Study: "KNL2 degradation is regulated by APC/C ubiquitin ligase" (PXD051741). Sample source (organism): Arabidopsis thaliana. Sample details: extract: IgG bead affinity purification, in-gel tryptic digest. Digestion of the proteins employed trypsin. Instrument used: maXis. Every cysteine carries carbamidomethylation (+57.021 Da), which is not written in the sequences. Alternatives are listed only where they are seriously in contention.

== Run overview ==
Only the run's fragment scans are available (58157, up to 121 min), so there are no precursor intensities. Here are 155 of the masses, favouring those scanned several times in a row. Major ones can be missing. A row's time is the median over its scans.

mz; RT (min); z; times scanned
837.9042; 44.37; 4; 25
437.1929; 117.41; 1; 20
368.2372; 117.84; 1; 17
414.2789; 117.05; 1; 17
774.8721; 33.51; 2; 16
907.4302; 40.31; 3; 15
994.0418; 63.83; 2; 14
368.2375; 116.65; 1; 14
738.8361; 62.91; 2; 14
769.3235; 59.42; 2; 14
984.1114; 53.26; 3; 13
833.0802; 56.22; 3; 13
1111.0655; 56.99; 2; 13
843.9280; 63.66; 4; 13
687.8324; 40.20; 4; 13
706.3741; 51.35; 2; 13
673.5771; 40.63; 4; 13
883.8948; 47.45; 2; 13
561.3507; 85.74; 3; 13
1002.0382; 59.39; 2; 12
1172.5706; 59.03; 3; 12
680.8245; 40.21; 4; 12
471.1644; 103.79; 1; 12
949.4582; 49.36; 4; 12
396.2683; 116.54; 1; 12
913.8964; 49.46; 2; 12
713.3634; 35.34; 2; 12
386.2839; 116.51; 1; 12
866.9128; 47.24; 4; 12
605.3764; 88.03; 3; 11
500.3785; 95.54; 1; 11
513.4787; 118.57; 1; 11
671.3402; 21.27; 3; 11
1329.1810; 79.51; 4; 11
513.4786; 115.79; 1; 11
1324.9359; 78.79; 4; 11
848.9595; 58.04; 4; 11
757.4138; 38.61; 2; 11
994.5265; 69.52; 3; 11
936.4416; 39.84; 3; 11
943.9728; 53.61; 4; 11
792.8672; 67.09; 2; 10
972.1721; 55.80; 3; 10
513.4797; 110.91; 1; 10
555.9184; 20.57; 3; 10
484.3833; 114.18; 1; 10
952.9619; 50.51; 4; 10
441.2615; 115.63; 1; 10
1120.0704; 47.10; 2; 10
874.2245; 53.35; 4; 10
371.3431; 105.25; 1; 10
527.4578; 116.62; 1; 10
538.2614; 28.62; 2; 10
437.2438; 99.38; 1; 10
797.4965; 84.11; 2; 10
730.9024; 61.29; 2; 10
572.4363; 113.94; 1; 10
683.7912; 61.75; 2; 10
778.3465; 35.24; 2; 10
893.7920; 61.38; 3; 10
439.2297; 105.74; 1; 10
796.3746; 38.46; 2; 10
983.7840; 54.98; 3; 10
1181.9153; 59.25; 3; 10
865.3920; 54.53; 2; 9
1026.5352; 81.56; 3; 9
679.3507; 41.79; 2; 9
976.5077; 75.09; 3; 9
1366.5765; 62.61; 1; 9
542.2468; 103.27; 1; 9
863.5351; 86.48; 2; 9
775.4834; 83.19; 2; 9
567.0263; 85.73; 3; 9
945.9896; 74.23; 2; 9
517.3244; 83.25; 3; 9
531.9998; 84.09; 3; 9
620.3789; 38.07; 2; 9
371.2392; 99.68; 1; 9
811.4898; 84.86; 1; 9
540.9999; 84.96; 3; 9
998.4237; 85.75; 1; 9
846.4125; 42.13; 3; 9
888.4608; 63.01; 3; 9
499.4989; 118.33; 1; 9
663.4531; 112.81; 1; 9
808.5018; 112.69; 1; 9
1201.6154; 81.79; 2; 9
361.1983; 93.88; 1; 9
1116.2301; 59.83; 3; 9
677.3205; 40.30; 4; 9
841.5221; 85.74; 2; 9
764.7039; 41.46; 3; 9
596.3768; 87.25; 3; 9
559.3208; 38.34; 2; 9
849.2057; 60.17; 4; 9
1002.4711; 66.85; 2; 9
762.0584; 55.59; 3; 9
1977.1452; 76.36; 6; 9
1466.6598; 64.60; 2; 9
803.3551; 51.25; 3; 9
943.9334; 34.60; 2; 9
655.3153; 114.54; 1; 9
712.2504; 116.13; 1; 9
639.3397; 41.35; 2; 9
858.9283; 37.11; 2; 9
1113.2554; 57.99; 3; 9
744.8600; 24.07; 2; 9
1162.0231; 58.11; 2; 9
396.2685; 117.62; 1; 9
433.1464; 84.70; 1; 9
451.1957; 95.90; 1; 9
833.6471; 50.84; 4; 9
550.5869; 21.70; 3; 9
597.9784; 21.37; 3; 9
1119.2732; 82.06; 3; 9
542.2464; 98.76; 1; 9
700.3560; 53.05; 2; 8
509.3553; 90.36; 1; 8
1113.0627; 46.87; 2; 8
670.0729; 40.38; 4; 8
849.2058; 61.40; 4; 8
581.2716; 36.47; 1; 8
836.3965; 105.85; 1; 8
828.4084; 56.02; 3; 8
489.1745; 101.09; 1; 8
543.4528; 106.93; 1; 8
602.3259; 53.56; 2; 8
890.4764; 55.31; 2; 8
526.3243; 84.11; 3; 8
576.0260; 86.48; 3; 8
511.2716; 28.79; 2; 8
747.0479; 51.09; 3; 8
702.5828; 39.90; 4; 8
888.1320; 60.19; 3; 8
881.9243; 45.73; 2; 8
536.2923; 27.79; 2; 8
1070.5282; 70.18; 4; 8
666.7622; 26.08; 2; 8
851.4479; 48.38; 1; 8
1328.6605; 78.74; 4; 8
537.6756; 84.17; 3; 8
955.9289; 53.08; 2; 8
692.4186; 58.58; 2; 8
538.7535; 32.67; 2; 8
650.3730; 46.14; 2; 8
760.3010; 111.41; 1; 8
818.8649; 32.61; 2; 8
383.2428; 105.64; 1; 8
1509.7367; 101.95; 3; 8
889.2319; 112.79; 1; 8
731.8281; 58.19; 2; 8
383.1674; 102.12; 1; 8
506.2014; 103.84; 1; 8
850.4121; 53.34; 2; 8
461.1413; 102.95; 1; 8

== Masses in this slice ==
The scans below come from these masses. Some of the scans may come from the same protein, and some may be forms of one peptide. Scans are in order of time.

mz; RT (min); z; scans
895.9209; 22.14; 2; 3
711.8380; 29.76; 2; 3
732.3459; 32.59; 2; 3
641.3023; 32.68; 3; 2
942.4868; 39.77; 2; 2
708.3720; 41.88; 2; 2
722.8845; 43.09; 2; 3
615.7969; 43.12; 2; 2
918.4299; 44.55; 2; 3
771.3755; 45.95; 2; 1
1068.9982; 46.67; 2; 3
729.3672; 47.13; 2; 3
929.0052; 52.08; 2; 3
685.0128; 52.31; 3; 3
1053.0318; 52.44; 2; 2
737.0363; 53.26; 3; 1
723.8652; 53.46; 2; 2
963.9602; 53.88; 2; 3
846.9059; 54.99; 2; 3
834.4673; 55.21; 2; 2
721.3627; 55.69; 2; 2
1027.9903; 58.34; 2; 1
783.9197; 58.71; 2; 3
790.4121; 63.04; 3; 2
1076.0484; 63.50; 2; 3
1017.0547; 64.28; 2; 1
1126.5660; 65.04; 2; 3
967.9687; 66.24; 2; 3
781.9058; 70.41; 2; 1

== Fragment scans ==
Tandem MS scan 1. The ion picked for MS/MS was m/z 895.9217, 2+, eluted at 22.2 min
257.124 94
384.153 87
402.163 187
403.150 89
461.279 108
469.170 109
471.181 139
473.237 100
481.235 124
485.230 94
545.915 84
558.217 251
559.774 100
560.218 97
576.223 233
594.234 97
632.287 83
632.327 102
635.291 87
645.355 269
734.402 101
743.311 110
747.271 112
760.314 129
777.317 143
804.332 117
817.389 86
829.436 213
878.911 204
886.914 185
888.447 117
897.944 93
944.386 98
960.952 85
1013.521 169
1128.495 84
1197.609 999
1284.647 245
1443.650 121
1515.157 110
What each peak is:
  461.279 y4
  645.355 y6 +PS
  829.436 y8 +PS
  1013.521 y10 +PS
  1197.609 y12 +PS
  1284.647 y13 +S
  594.234 b7
  1443.650 b16
  402.163 b5-H2O
  576.223 b7-H2O
  760.314 b9-H2O
  944.386 b11-H2O
  1128.495 b13-H2O
  886.914 parent-H2O++
Candidates: {"SASSSSSPSPSPSPSLSNK": "fairly high, 90%"}

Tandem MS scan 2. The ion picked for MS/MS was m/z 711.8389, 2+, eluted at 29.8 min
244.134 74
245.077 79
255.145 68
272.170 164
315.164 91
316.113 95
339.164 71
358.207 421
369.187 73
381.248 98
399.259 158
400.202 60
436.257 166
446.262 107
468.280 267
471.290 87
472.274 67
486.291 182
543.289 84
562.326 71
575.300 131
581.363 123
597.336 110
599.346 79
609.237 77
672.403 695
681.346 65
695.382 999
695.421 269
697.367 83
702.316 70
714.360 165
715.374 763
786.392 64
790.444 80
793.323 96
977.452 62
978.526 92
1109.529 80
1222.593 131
What each peak is:
  358.207 y3 +PNK
  471.290 y4 +L
  790.444 y7 +GYV
  978.526 y9 +ST
  1222.593 y11 +DE
  316.113 b3 +AED
Candidates: {"AEDESTGYVLPNK": "fairly high, 90%"}

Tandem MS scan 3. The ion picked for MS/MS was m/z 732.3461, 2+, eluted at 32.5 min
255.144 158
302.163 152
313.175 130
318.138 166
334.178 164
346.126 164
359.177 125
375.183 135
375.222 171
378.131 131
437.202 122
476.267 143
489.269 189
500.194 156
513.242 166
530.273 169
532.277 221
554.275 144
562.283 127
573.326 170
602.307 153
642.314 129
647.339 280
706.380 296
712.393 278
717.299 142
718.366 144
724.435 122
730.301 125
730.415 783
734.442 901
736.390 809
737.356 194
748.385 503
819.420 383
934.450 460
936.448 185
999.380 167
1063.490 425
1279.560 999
What each peak is:
  647.339 y5
  748.385 y6 +T
  819.420 y7 +A
  934.450 y8 +D
  1063.490 y9 +E
  1279.560 y11 +SE
  346.126 int. SEE
Candidates: {"AISEEDATTELER": "high, 99%"}

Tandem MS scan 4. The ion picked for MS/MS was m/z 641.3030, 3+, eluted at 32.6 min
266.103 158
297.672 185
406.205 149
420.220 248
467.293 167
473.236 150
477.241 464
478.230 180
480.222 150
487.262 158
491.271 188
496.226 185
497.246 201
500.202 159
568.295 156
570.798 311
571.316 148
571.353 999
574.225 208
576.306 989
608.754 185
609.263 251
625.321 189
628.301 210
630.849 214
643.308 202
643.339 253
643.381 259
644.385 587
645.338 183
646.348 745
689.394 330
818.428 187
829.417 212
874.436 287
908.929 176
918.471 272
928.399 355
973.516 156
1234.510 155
What each peak is:
  420.220 y4
  477.241 y5 +G
  576.306 y6 +V
  689.394 y7 +I
  818.428 y8 +E
Candidates: {"ELKDDSEEASEIVGTSGR": "fairly high, 90%"}

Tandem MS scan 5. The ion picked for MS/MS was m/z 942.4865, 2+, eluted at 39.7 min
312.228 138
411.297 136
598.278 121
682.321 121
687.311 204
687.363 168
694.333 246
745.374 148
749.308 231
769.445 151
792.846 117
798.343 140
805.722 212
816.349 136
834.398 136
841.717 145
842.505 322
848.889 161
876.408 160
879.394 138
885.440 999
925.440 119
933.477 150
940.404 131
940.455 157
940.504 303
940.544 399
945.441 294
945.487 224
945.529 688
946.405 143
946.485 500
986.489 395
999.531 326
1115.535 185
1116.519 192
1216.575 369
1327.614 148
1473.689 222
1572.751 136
What each peak is:
  885.440 y7
  986.489 y8 +T
  1115.535 y9 +E
  1216.575 y10 +T
  1473.689 y12 +EQ
  1572.751 y13 +V
  312.228 b3 +VLV
  411.297 b4 +V
  769.445 b7 +EQT
  999.531 b9 +ET
  1327.614 y11-NH3
  933.477 parent-H2O++
Candidates: {"VLVVEQTETPDQLEQR": "fairly high, 90%"}

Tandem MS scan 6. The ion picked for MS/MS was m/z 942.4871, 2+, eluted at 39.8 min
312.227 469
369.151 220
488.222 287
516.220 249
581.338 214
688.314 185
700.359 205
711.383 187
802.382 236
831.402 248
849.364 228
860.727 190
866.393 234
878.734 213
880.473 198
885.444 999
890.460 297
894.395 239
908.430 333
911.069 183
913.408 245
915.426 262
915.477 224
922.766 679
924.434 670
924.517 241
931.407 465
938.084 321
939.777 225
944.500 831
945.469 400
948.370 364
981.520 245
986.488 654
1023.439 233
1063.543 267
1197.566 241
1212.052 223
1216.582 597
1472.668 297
The same precursor as scan 5 and at about the same time. The peaks in common include scan 5's b3, y7, y8 and y10.
What each peak is:
  885.444 y7
  986.488 y8 +T
  1216.582 y10 +TE
  312.227 b3 +VLV
  880.473 b8-H2O
  981.520 b9-H2O
Candidates: {"VLVVEQTETPDQLEQR": "fairly high, 90%"}

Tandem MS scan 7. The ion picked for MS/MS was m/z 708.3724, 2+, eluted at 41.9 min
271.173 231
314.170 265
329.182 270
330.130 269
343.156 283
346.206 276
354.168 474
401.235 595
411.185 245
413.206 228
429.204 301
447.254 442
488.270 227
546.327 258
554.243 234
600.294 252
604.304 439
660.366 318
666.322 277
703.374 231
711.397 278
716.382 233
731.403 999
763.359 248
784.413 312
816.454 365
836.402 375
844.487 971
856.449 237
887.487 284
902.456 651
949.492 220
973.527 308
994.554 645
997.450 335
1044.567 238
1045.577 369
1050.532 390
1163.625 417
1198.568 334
What each peak is:
  346.206 y4
  447.254 y5 +T
  546.327 y6 +V
  660.366 y7 +N
  731.403 y8 +A
  844.487 y9 +L
  973.527 y10 +E
  1044.567 y11 +A
  329.182 y4-NH3
  354.168 b3-H2O
  554.243 b5-H2O
  314.170 int. LEA
  330.130 int. EAE
Candidates: {"ELEAELANVTAGAK": "high, 99%"}

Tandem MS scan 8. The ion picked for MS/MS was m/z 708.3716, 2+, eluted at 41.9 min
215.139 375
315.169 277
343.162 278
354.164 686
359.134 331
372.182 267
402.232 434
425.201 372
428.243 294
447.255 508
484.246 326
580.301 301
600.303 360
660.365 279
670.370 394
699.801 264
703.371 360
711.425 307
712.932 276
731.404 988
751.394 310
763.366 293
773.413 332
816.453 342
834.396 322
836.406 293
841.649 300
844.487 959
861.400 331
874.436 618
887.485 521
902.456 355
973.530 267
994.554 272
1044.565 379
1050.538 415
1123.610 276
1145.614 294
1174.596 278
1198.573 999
The same precursor as scan 7 and at about the same time. Recurring here: scan 7's y5, y7, y8, y9, y10 and y11.
What each peak is:
  447.255 y5
  660.365 y7 +NV
  731.404 y8 +A
  844.487 y9 +L
  973.530 y10 +E
  1044.565 y11 +A
  354.164 b3-H2O
  425.201 b4-H2O
  215.139 a2
Candidates: {"ELEAELANVTAGAK": "high, 99%"}

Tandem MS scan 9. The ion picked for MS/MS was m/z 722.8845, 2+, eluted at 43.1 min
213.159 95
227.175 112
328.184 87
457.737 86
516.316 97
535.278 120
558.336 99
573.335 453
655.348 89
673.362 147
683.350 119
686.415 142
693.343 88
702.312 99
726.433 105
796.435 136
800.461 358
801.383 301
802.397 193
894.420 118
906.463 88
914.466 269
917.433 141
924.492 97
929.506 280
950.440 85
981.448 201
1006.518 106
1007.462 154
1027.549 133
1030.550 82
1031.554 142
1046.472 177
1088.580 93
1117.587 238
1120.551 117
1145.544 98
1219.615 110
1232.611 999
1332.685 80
What each peak is:
  516.316 y4
  573.335 y5 +G
  686.415 y6 +L
  800.461 y7 +N
  929.506 y8 +E
  1030.550 y9 +T
  1117.587 y10 +S
  1232.611 y11 +D
  213.159 b2 +IV
  328.184 b3 +D
Candidates: {"IVDSTENLGEVLR": "high, 99%"}

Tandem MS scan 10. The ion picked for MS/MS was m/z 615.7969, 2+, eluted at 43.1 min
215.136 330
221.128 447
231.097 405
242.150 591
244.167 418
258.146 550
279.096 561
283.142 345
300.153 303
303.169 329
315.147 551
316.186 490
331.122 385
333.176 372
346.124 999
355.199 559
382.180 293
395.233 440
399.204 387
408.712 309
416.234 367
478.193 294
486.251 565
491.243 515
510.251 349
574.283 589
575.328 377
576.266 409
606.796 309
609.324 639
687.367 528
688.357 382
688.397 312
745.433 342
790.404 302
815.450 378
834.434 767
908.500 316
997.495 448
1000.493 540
What each peak is:
  395.233 y3 +TFK
  510.251 y4 +D
  609.324 y5 +V
  1000.493 y8 +DYI
  231.097 b2 +TE
  346.124 b3 +D
  606.796 parent-H2O++
Candidates: {"TEDYIVDTFK": "high, 99%"}

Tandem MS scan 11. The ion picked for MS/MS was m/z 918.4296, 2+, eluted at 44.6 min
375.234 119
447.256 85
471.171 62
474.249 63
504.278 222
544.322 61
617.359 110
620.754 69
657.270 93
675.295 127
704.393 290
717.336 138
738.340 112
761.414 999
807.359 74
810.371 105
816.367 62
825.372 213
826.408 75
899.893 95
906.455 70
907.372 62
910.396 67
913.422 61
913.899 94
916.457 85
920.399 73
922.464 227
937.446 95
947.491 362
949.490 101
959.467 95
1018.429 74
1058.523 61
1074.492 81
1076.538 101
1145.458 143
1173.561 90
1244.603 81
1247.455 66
What each peak is:
  717.336 y5
  959.467 y7 +LE
  1074.492 y8 +D
  1173.561 y9 +V
  1244.603 y10 +A
  825.372 y13++ +EEF
  816.367 y13-H2O++
Candidates: {"SVEEFAVDLEHNQYR": "fairly high, 90%"}

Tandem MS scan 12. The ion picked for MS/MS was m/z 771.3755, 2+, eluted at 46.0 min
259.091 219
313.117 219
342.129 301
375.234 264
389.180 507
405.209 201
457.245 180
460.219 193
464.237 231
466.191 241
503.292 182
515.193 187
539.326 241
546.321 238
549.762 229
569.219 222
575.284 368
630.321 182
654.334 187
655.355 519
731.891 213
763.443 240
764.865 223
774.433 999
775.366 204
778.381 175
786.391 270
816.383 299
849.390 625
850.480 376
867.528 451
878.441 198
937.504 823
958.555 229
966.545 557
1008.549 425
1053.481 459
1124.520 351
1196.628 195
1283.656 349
What each peak is:
  375.234 y3 +SIR
  503.292 y4 +Q
  763.443 y6 +FL
  850.480 y7 +S
  937.504 y8 +S
  1008.549 y9 +A
  1196.628 y11 +ST
  1283.656 y12 +S
  259.091 b2 +EE
Candidates: {"EESSTASSFLQSIR": "high, 99%"}

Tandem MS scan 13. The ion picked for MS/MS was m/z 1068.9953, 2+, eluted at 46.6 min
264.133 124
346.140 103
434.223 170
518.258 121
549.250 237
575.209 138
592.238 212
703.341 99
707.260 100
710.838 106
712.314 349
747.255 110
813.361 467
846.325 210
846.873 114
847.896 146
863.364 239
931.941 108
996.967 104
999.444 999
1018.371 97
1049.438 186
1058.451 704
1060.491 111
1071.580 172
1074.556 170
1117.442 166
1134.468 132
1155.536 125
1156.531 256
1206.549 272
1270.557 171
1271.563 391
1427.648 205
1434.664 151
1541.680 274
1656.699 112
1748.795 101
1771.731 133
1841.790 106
What each peak is:
  863.364 y7
  1206.549 y10 +TEL
  1434.664 y12 +EV
  518.258 b4
  703.341 b6 +NA
  1748.795 b15
  1060.491 parent-NH3++
Candidates: {"FQLENAEVTELSEEENQK": "fairly high, 90%"}

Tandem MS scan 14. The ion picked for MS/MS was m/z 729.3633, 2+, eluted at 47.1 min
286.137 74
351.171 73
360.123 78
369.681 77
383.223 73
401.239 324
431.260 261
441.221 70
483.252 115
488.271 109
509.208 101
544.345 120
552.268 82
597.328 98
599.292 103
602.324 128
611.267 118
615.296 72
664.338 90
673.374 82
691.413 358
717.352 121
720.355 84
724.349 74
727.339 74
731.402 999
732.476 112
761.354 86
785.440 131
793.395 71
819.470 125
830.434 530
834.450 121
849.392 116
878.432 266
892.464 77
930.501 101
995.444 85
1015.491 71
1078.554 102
What each peak is:
  602.324 y6
  717.352 y7 +D
  830.434 y8 +L
  611.267 b6-NH3
  724.349 b7-NH3
  720.355 parent-H2O++
Candidates: {"GLEDNVLDGDALAR": "low, 60%"}

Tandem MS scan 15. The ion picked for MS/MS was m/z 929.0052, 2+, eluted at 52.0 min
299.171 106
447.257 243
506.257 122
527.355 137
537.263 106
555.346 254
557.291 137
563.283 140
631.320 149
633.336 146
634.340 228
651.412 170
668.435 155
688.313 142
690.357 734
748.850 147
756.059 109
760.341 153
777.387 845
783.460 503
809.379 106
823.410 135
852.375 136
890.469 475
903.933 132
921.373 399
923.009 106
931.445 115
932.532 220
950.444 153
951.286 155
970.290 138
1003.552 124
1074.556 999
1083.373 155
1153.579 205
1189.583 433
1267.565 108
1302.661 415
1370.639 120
What each peak is:
  1074.556 y10
  1189.583 y11 +D
  1302.661 y12 +L
  555.346 b5
  668.435 b6 +L
  783.460 b7 +D
  651.412 b6-NH3
  527.355 a5
Candidates: {"ILTNLLDPNTSITQASR": "low, 60%"}

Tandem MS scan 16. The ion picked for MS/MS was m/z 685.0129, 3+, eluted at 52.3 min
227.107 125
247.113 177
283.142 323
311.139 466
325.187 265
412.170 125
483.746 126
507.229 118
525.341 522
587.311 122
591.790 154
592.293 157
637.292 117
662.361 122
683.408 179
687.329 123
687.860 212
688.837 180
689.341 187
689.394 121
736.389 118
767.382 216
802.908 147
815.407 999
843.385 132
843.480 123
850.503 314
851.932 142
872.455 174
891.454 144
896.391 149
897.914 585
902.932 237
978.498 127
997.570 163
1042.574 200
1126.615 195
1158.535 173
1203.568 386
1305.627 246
What each peak is:
  1305.627 y11
  688.837 y12++ +A
  815.407 y15++ +PGV
  311.139 b2 +FY
  283.142 a2
  325.187 int. PGVA
  689.341 y12++ isotope
Candidates: {"FYLPGVAPQDFEKGDELK": "fairly high, 90%"}

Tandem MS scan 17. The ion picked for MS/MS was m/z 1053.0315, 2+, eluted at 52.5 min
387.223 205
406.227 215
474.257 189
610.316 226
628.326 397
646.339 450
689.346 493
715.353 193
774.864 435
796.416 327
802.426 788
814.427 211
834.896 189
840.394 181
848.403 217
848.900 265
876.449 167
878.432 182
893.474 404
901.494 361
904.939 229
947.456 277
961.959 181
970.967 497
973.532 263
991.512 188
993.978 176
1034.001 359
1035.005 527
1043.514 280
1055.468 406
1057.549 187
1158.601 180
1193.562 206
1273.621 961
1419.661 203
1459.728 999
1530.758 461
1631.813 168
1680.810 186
What each peak is:
  689.346 y6
  802.426 y7 +I
  901.494 y8 +V
  1158.601 y11 +DAA
  1273.621 y12 +D
  1459.728 y14 +SV
  1530.758 y15 +A
  1631.813 y16 +T
  387.223 b4
  474.257 b5 +S
  646.339 b7 +TA
  947.456 b10 +SVD
  628.326 b7-H2O
  715.353 b8-H2O
  814.427 b9-H2O
Candidates: {"ATTLSTASVDDAAVIDELNAK": "fairly high, 90%"}

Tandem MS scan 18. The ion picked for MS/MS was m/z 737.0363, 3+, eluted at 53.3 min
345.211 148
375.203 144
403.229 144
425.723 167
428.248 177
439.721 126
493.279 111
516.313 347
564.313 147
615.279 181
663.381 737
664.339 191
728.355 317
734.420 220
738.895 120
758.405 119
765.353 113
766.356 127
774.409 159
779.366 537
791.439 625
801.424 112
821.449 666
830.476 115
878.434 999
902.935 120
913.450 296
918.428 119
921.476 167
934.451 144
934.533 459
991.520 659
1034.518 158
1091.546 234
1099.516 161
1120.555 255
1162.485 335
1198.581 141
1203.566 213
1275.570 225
What each peak is:
  493.279 y5
  564.313 y6 +A
  663.381 y7 +V
  734.420 y8 +A
  821.449 y9 +S
  934.533 y10 +L
  1162.485 b13
  1275.570 b14 +I
  765.353 b17-NH3++
Candidates: {"GDGLGPHNANDGGILSAVAAAGFK": "fairly high, 90%"}
Likely also present: LGEHNIDVLEGNEQFINAAK, 3+, precursor 737.70. Ions: y4 403.229, y5 516.313, b6 664.339, b7 779.366, y7 791.439, b8 878.434, b9 991.520, y9 1034.518, y10 1091.546, b10 1120.555

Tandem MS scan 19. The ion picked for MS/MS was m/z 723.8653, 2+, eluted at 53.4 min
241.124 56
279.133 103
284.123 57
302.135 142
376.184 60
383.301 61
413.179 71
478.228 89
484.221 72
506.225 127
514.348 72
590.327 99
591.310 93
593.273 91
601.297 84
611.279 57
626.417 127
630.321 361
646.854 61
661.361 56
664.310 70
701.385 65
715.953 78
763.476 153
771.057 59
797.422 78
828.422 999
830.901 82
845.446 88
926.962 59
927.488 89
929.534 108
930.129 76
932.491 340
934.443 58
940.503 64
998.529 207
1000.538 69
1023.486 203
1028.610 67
What each peak is:
  630.321 y5
  828.422 y7 +PT
  998.529 y9 +GI
  302.135 b3 +AET
  506.225 b5 +FG
  284.123 b3-H2O
  601.297 b6-H2O
  478.228 a5
  413.179 int. PEW
  484.221 int. PEWA
  611.279 int. PTPEW
Candidates: {"AETFGIPTPEWAK": "fairly high, 90%"}

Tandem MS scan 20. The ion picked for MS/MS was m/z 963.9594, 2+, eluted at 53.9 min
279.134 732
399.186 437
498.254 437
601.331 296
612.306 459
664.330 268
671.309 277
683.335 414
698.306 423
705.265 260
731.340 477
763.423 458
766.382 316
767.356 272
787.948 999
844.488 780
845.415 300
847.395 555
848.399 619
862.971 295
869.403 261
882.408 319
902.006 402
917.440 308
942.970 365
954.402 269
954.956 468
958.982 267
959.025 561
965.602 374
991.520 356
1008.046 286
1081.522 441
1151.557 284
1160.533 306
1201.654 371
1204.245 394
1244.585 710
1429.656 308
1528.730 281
What each peak is:
  766.382 y6
  1081.522 y9 +LSD
  1244.585 y10 +Y
  1429.656 y12 +NA
  1528.730 y13 +V
  399.186 b4
  498.254 b5 +V
  612.306 b6 +N
  683.335 b7 +A
  954.956 parent-H2O++
Candidates: {"TPAEVNAYLSDPVEYMK": "fairly high, 90%"}

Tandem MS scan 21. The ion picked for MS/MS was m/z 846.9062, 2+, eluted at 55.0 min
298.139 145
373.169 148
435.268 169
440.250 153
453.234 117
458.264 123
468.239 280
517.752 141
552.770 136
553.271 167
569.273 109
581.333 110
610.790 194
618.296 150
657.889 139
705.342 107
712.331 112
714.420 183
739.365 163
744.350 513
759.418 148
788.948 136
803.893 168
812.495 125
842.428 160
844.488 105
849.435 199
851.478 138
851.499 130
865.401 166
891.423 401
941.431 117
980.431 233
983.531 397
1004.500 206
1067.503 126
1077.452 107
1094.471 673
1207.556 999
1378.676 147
What each peak is:
  435.268 y3 +LFR
  865.401 y7
  980.431 y8 +D
  1094.471 y9 +N
  1207.556 y10 +L
  373.169 b4
  1077.452 y9-NH3
  298.139 b3-H2O
  468.239 b5-H2O
  581.333 b6-H2O
Candidates: {"ESVGILNDDDEALFR": "fairly high, 90%"}

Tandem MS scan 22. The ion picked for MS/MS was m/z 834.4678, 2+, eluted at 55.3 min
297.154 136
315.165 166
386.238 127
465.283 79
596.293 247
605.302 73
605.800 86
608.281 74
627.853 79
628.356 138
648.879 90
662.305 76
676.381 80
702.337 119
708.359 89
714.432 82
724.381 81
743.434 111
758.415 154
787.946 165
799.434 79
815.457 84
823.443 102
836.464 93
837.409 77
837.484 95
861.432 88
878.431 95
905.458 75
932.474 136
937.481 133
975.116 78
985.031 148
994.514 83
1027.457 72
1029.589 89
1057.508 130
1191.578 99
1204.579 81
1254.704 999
What each peak is:
  815.457 y7
  1029.589 y9 +TI
  1254.704 y11 +PQ
  627.853 y11++
  315.165 b3 +ISN
  297.154 b3-H2O
Candidates: {"ISNVPQTIVADELLR": "fairly high, 90%"}

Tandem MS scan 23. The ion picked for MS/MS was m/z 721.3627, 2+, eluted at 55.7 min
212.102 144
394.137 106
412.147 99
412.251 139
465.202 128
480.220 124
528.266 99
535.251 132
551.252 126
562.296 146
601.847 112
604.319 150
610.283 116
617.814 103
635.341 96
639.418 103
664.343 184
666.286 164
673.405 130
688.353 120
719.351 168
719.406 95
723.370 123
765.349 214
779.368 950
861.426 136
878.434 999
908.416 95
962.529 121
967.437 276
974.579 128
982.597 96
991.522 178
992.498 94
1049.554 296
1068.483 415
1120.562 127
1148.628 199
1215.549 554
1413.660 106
What each peak is:
  610.283 y5
  723.370 y6 +I
  967.437 y8 +DE
  1068.483 y9 +T
  1215.549 y10 +F
Candidates: {"LLFTDEINDSFK": "fairly high, 90%"}

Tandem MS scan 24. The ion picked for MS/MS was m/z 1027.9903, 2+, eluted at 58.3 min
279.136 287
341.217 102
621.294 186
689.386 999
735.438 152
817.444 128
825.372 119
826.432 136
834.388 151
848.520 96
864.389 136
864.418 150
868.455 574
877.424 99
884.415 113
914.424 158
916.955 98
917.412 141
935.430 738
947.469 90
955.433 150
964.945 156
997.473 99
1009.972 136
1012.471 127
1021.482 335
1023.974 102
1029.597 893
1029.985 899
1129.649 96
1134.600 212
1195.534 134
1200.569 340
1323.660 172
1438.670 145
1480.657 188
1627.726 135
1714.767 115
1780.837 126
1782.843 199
What each peak is:
  864.418 y8
  1195.534 y11 +SED
  1480.657 y14 +GEV
  1627.726 y15 +F
  1714.767 y16 +S
  914.424 y17++ +L
  341.217 b3 +NIL
  947.469 b9
Candidates: {"NILSFGEVSEDLESSSVDK": "fairly high, 90%"}

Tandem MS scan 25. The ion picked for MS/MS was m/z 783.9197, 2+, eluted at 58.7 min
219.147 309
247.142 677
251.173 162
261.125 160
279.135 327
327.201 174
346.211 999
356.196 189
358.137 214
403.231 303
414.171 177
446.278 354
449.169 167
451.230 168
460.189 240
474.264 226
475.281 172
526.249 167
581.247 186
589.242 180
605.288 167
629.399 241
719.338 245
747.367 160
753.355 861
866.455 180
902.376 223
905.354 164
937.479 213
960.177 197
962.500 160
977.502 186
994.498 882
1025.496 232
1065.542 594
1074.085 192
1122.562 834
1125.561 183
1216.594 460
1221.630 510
What each peak is:
  753.355 y6
  866.455 y7 +L
  937.479 y8 +A
  994.498 y9 +G
  1065.542 y10 +A
  1122.562 y11 +G
  1221.630 y12 +V
  247.142 b2 +VF
  346.211 b3 +V
  219.147 a2
  327.201 int. VVGA
  403.231 int. FVVG
Candidates: {"VFVVGAGALGCEFLK": "high, 99%"}

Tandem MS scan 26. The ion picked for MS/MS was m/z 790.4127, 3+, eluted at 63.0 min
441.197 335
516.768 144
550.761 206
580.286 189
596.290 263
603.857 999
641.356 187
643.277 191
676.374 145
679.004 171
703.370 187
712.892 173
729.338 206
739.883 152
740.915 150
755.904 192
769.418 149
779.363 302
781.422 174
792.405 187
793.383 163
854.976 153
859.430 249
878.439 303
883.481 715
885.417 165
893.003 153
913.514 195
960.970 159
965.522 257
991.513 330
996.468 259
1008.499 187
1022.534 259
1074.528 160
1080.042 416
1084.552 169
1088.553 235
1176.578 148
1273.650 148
What each peak is: no assignments
Candidates: unidentified

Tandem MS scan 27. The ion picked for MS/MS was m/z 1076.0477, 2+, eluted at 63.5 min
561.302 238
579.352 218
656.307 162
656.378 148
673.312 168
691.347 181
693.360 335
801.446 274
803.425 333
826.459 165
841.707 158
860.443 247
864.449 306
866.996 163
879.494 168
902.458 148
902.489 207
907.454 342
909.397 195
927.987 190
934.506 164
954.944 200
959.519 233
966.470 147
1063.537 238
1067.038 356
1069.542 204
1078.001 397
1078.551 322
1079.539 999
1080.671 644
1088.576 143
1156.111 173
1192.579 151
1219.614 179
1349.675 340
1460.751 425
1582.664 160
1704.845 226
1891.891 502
What each peak is:
  693.360 y7
  934.506 y10 +AGI
  1063.537 y11 +E
  1192.579 y12 +E
  1704.845 y17
  902.458 y18++ +V
  561.302 b5
  803.425 b7 +EL
  860.443 b8 +G
  959.519 b9 +V
  1088.576 b10 +E
  673.312 b6-NH3
  1067.038 parent-H2O++
Candidates: {"VTFVNELGVEEAGIDGGGIFK": "fairly high, 90%"}

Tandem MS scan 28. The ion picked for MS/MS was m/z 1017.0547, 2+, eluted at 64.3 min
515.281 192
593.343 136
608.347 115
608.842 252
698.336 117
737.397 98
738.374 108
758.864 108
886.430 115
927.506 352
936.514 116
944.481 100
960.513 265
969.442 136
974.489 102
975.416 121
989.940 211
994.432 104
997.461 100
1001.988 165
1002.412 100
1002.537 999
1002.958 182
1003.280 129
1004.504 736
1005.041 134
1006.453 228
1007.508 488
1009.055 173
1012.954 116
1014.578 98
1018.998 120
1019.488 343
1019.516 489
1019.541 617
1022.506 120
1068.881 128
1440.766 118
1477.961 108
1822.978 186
What each peak is:
  1440.766 y14
  1822.978 y17 +PWV
  960.513 y18++ +P
  593.343 b5
  737.397 b7 +GS
Candidates: {"LPPWVGSPSILSTLPSEPR": "low, 60%"}

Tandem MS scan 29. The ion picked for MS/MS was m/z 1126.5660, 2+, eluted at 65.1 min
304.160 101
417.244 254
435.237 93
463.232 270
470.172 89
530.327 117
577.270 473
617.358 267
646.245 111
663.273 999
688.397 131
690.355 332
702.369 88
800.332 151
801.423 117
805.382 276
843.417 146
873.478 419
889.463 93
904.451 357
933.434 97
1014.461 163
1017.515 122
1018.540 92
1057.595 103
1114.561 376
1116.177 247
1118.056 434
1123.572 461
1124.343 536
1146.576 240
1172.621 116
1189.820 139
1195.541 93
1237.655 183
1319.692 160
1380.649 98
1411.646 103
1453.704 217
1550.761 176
What each peak is:
  304.160 y2 +ER
  417.244 y3 +L
  530.327 y4 +L
  617.358 y5 +S
  688.397 y6 +A
  873.478 y8 +NA
  1057.595 y10 +AL
  1172.621 y11 +D
  1319.692 y12 +F
  1550.761 y14 +CA
  702.369 b7
  933.434 b9 +CA
  1195.541 b11 +FD
  1118.056 parent-NH3++
Candidates: {"VTAVTTECAFDALNAASLLER": "high, 99%"}

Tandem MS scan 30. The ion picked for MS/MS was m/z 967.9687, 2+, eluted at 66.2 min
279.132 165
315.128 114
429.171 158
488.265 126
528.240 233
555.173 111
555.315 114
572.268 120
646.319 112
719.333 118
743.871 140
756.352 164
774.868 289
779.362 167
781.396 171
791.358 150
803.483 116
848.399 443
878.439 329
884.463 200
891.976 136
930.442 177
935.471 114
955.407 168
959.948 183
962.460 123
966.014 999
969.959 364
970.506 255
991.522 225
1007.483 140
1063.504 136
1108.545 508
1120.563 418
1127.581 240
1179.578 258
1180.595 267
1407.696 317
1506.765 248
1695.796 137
What each peak is:
  1108.545 y10
  1179.578 y11 +A
  1407.696 y13 +DL
  1506.765 y14 +V
  315.128 b3 +NEA
  429.171 b4 +N
  528.240 b5 +V
  756.352 b7 +DL
  555.315 y5-H2O
Candidates: {"NEANVDLASVFDSITDPK": "fairly high, 90%"}

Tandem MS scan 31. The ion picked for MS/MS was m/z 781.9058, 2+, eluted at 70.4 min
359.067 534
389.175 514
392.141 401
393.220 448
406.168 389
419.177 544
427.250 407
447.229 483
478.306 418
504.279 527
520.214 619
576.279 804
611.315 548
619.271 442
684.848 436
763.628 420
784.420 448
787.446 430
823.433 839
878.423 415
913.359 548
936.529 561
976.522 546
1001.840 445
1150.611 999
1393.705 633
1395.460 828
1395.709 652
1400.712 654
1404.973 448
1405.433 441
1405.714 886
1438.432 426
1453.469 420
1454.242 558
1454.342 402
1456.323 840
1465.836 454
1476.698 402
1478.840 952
What each peak is:
  823.433 y6
  936.529 y7 +L
  1150.611 y9 +DV
Candidates: {"SDPIDVLYIWDVK": "medium, 65%"}

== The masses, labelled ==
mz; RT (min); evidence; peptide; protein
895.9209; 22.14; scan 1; SASSSSSPSPSPSPSLSNK; MSH6
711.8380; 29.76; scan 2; AEDESTGYVLPNK; RRP6L2
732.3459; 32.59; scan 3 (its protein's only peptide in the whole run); AISEEDATTELER; hypothetical protein (A0A7G2F6V5) (rests on one peptide)
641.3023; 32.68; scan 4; ELKDDSEEASEIVGTSGR; RRP6L2
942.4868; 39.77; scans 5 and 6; VLVVEQTETPDQLEQR; MSH6
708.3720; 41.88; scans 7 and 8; ELEAELANVTAGAK; MOR1
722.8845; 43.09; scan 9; IVDSTENLGEVLR; TMN9 (or a close relative)
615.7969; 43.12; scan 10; TEDYIVDTFK; RRP6L2
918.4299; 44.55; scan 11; SVEEFAVDLEHNQYR; RRP6L2 (or a close relative)
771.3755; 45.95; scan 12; EESSTASSFLQSIR; Transducin/WD40 repeat-like superfamily protein (A0A654FNI3)
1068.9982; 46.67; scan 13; FQLENAEVTELSEEENQK; NUP107
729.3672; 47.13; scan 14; GLEDNVLDGDALAR (uncertain); MSH6, if the peptide is right
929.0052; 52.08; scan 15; ILTNLLDPNTSITQASR (uncertain); PDS5A, if the peptide is right
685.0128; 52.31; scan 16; FYLPGVAPQDFEKGDELK; TMN9 (or a close relative)
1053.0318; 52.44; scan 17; ATTLSTASVDDAAVIDELNAK; UBA2
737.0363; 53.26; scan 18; GDGLGPHNANDGGILSAVAAAGFK; NUP107
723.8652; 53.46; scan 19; AETFGIPTPEWAK; UBA2
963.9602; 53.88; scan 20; TPAEVNAYLSDPVEYMK; UBA2
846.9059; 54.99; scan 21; ESVGILNDDDEALFR; NUP107
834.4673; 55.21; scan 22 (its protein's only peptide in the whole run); ISNVPQTIVADELLR; RDR2 (rests on one peptide)
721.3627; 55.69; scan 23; LLFTDEINDSFK; NUP107
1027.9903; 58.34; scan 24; NILSFGEVSEDLESSSVDK; PDS5A
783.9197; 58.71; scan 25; VFVVGAGALGCEFLK; UBA2
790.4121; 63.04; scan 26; unknown; -
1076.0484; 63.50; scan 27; VTFVNELGVEEAGIDGGGIFK; UPL6
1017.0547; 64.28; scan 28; LPPWVGSPSILSTLPSEPR (uncertain); Transducin/WD40 repeat-like superfamily protein (A0A654FNI3), if the peptide is right
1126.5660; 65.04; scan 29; VTAVTTECAFDALNAASLLER; ALATS
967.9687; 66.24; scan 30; NEANVDLASVFDSITDPK; MOR1
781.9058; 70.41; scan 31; SDPIDVLYIWDVK (uncertain); Transducin/WD40 repeat-like superfamily protein (A0A654FNI3), if the peptide is right

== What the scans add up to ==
- Scans 1, 5 and 6: 2 peptides of DNA mismatch repair protein MSH6 (MSH6, O04716). These scans cover residues 28-46 and 453-468 of its 1324 residues. Scan 14 may belong here too.
- Scans 2, 4, 10 and 11: 4 peptides of Protein RRP6-like 2 (RRP6L2, A9LLI7). These scans cover residues 278-292, 307-316, 499-511 and 727-744 of its 870 residues. 1 of the peptides could also come from a close relative.
- Scans 7, 8 and 30: 2 peptides of Protein MOR1 (MOR1, Q94FN2). These scans cover residues 30-47 and 220-233 of its 1978 residues.
- Scans 9 and 16: 2 peptides of Transmembrane 9 superfamily member 9 (TMN9, Q9C5N2). These scans cover residues 28-45 and 73-85 of its 644 residues. Each could also come from a close relative.
- Scans 13, 18, 21 and 23: 4 peptides of Nuclear pore complex protein NUP107 (NUP107, Q8L748). These scans cover residues 94-108, 578-589, 812-829 and 938-961 of its 1101 residues.
- Scans 17, 19, 20 and 25: 4 peptides of Ubiquitin-activating enzyme E1 2 (UBA2, P92974). These scans cover residues 492-506, 680-696, 795-807 and 838-858 of its 1077 residues.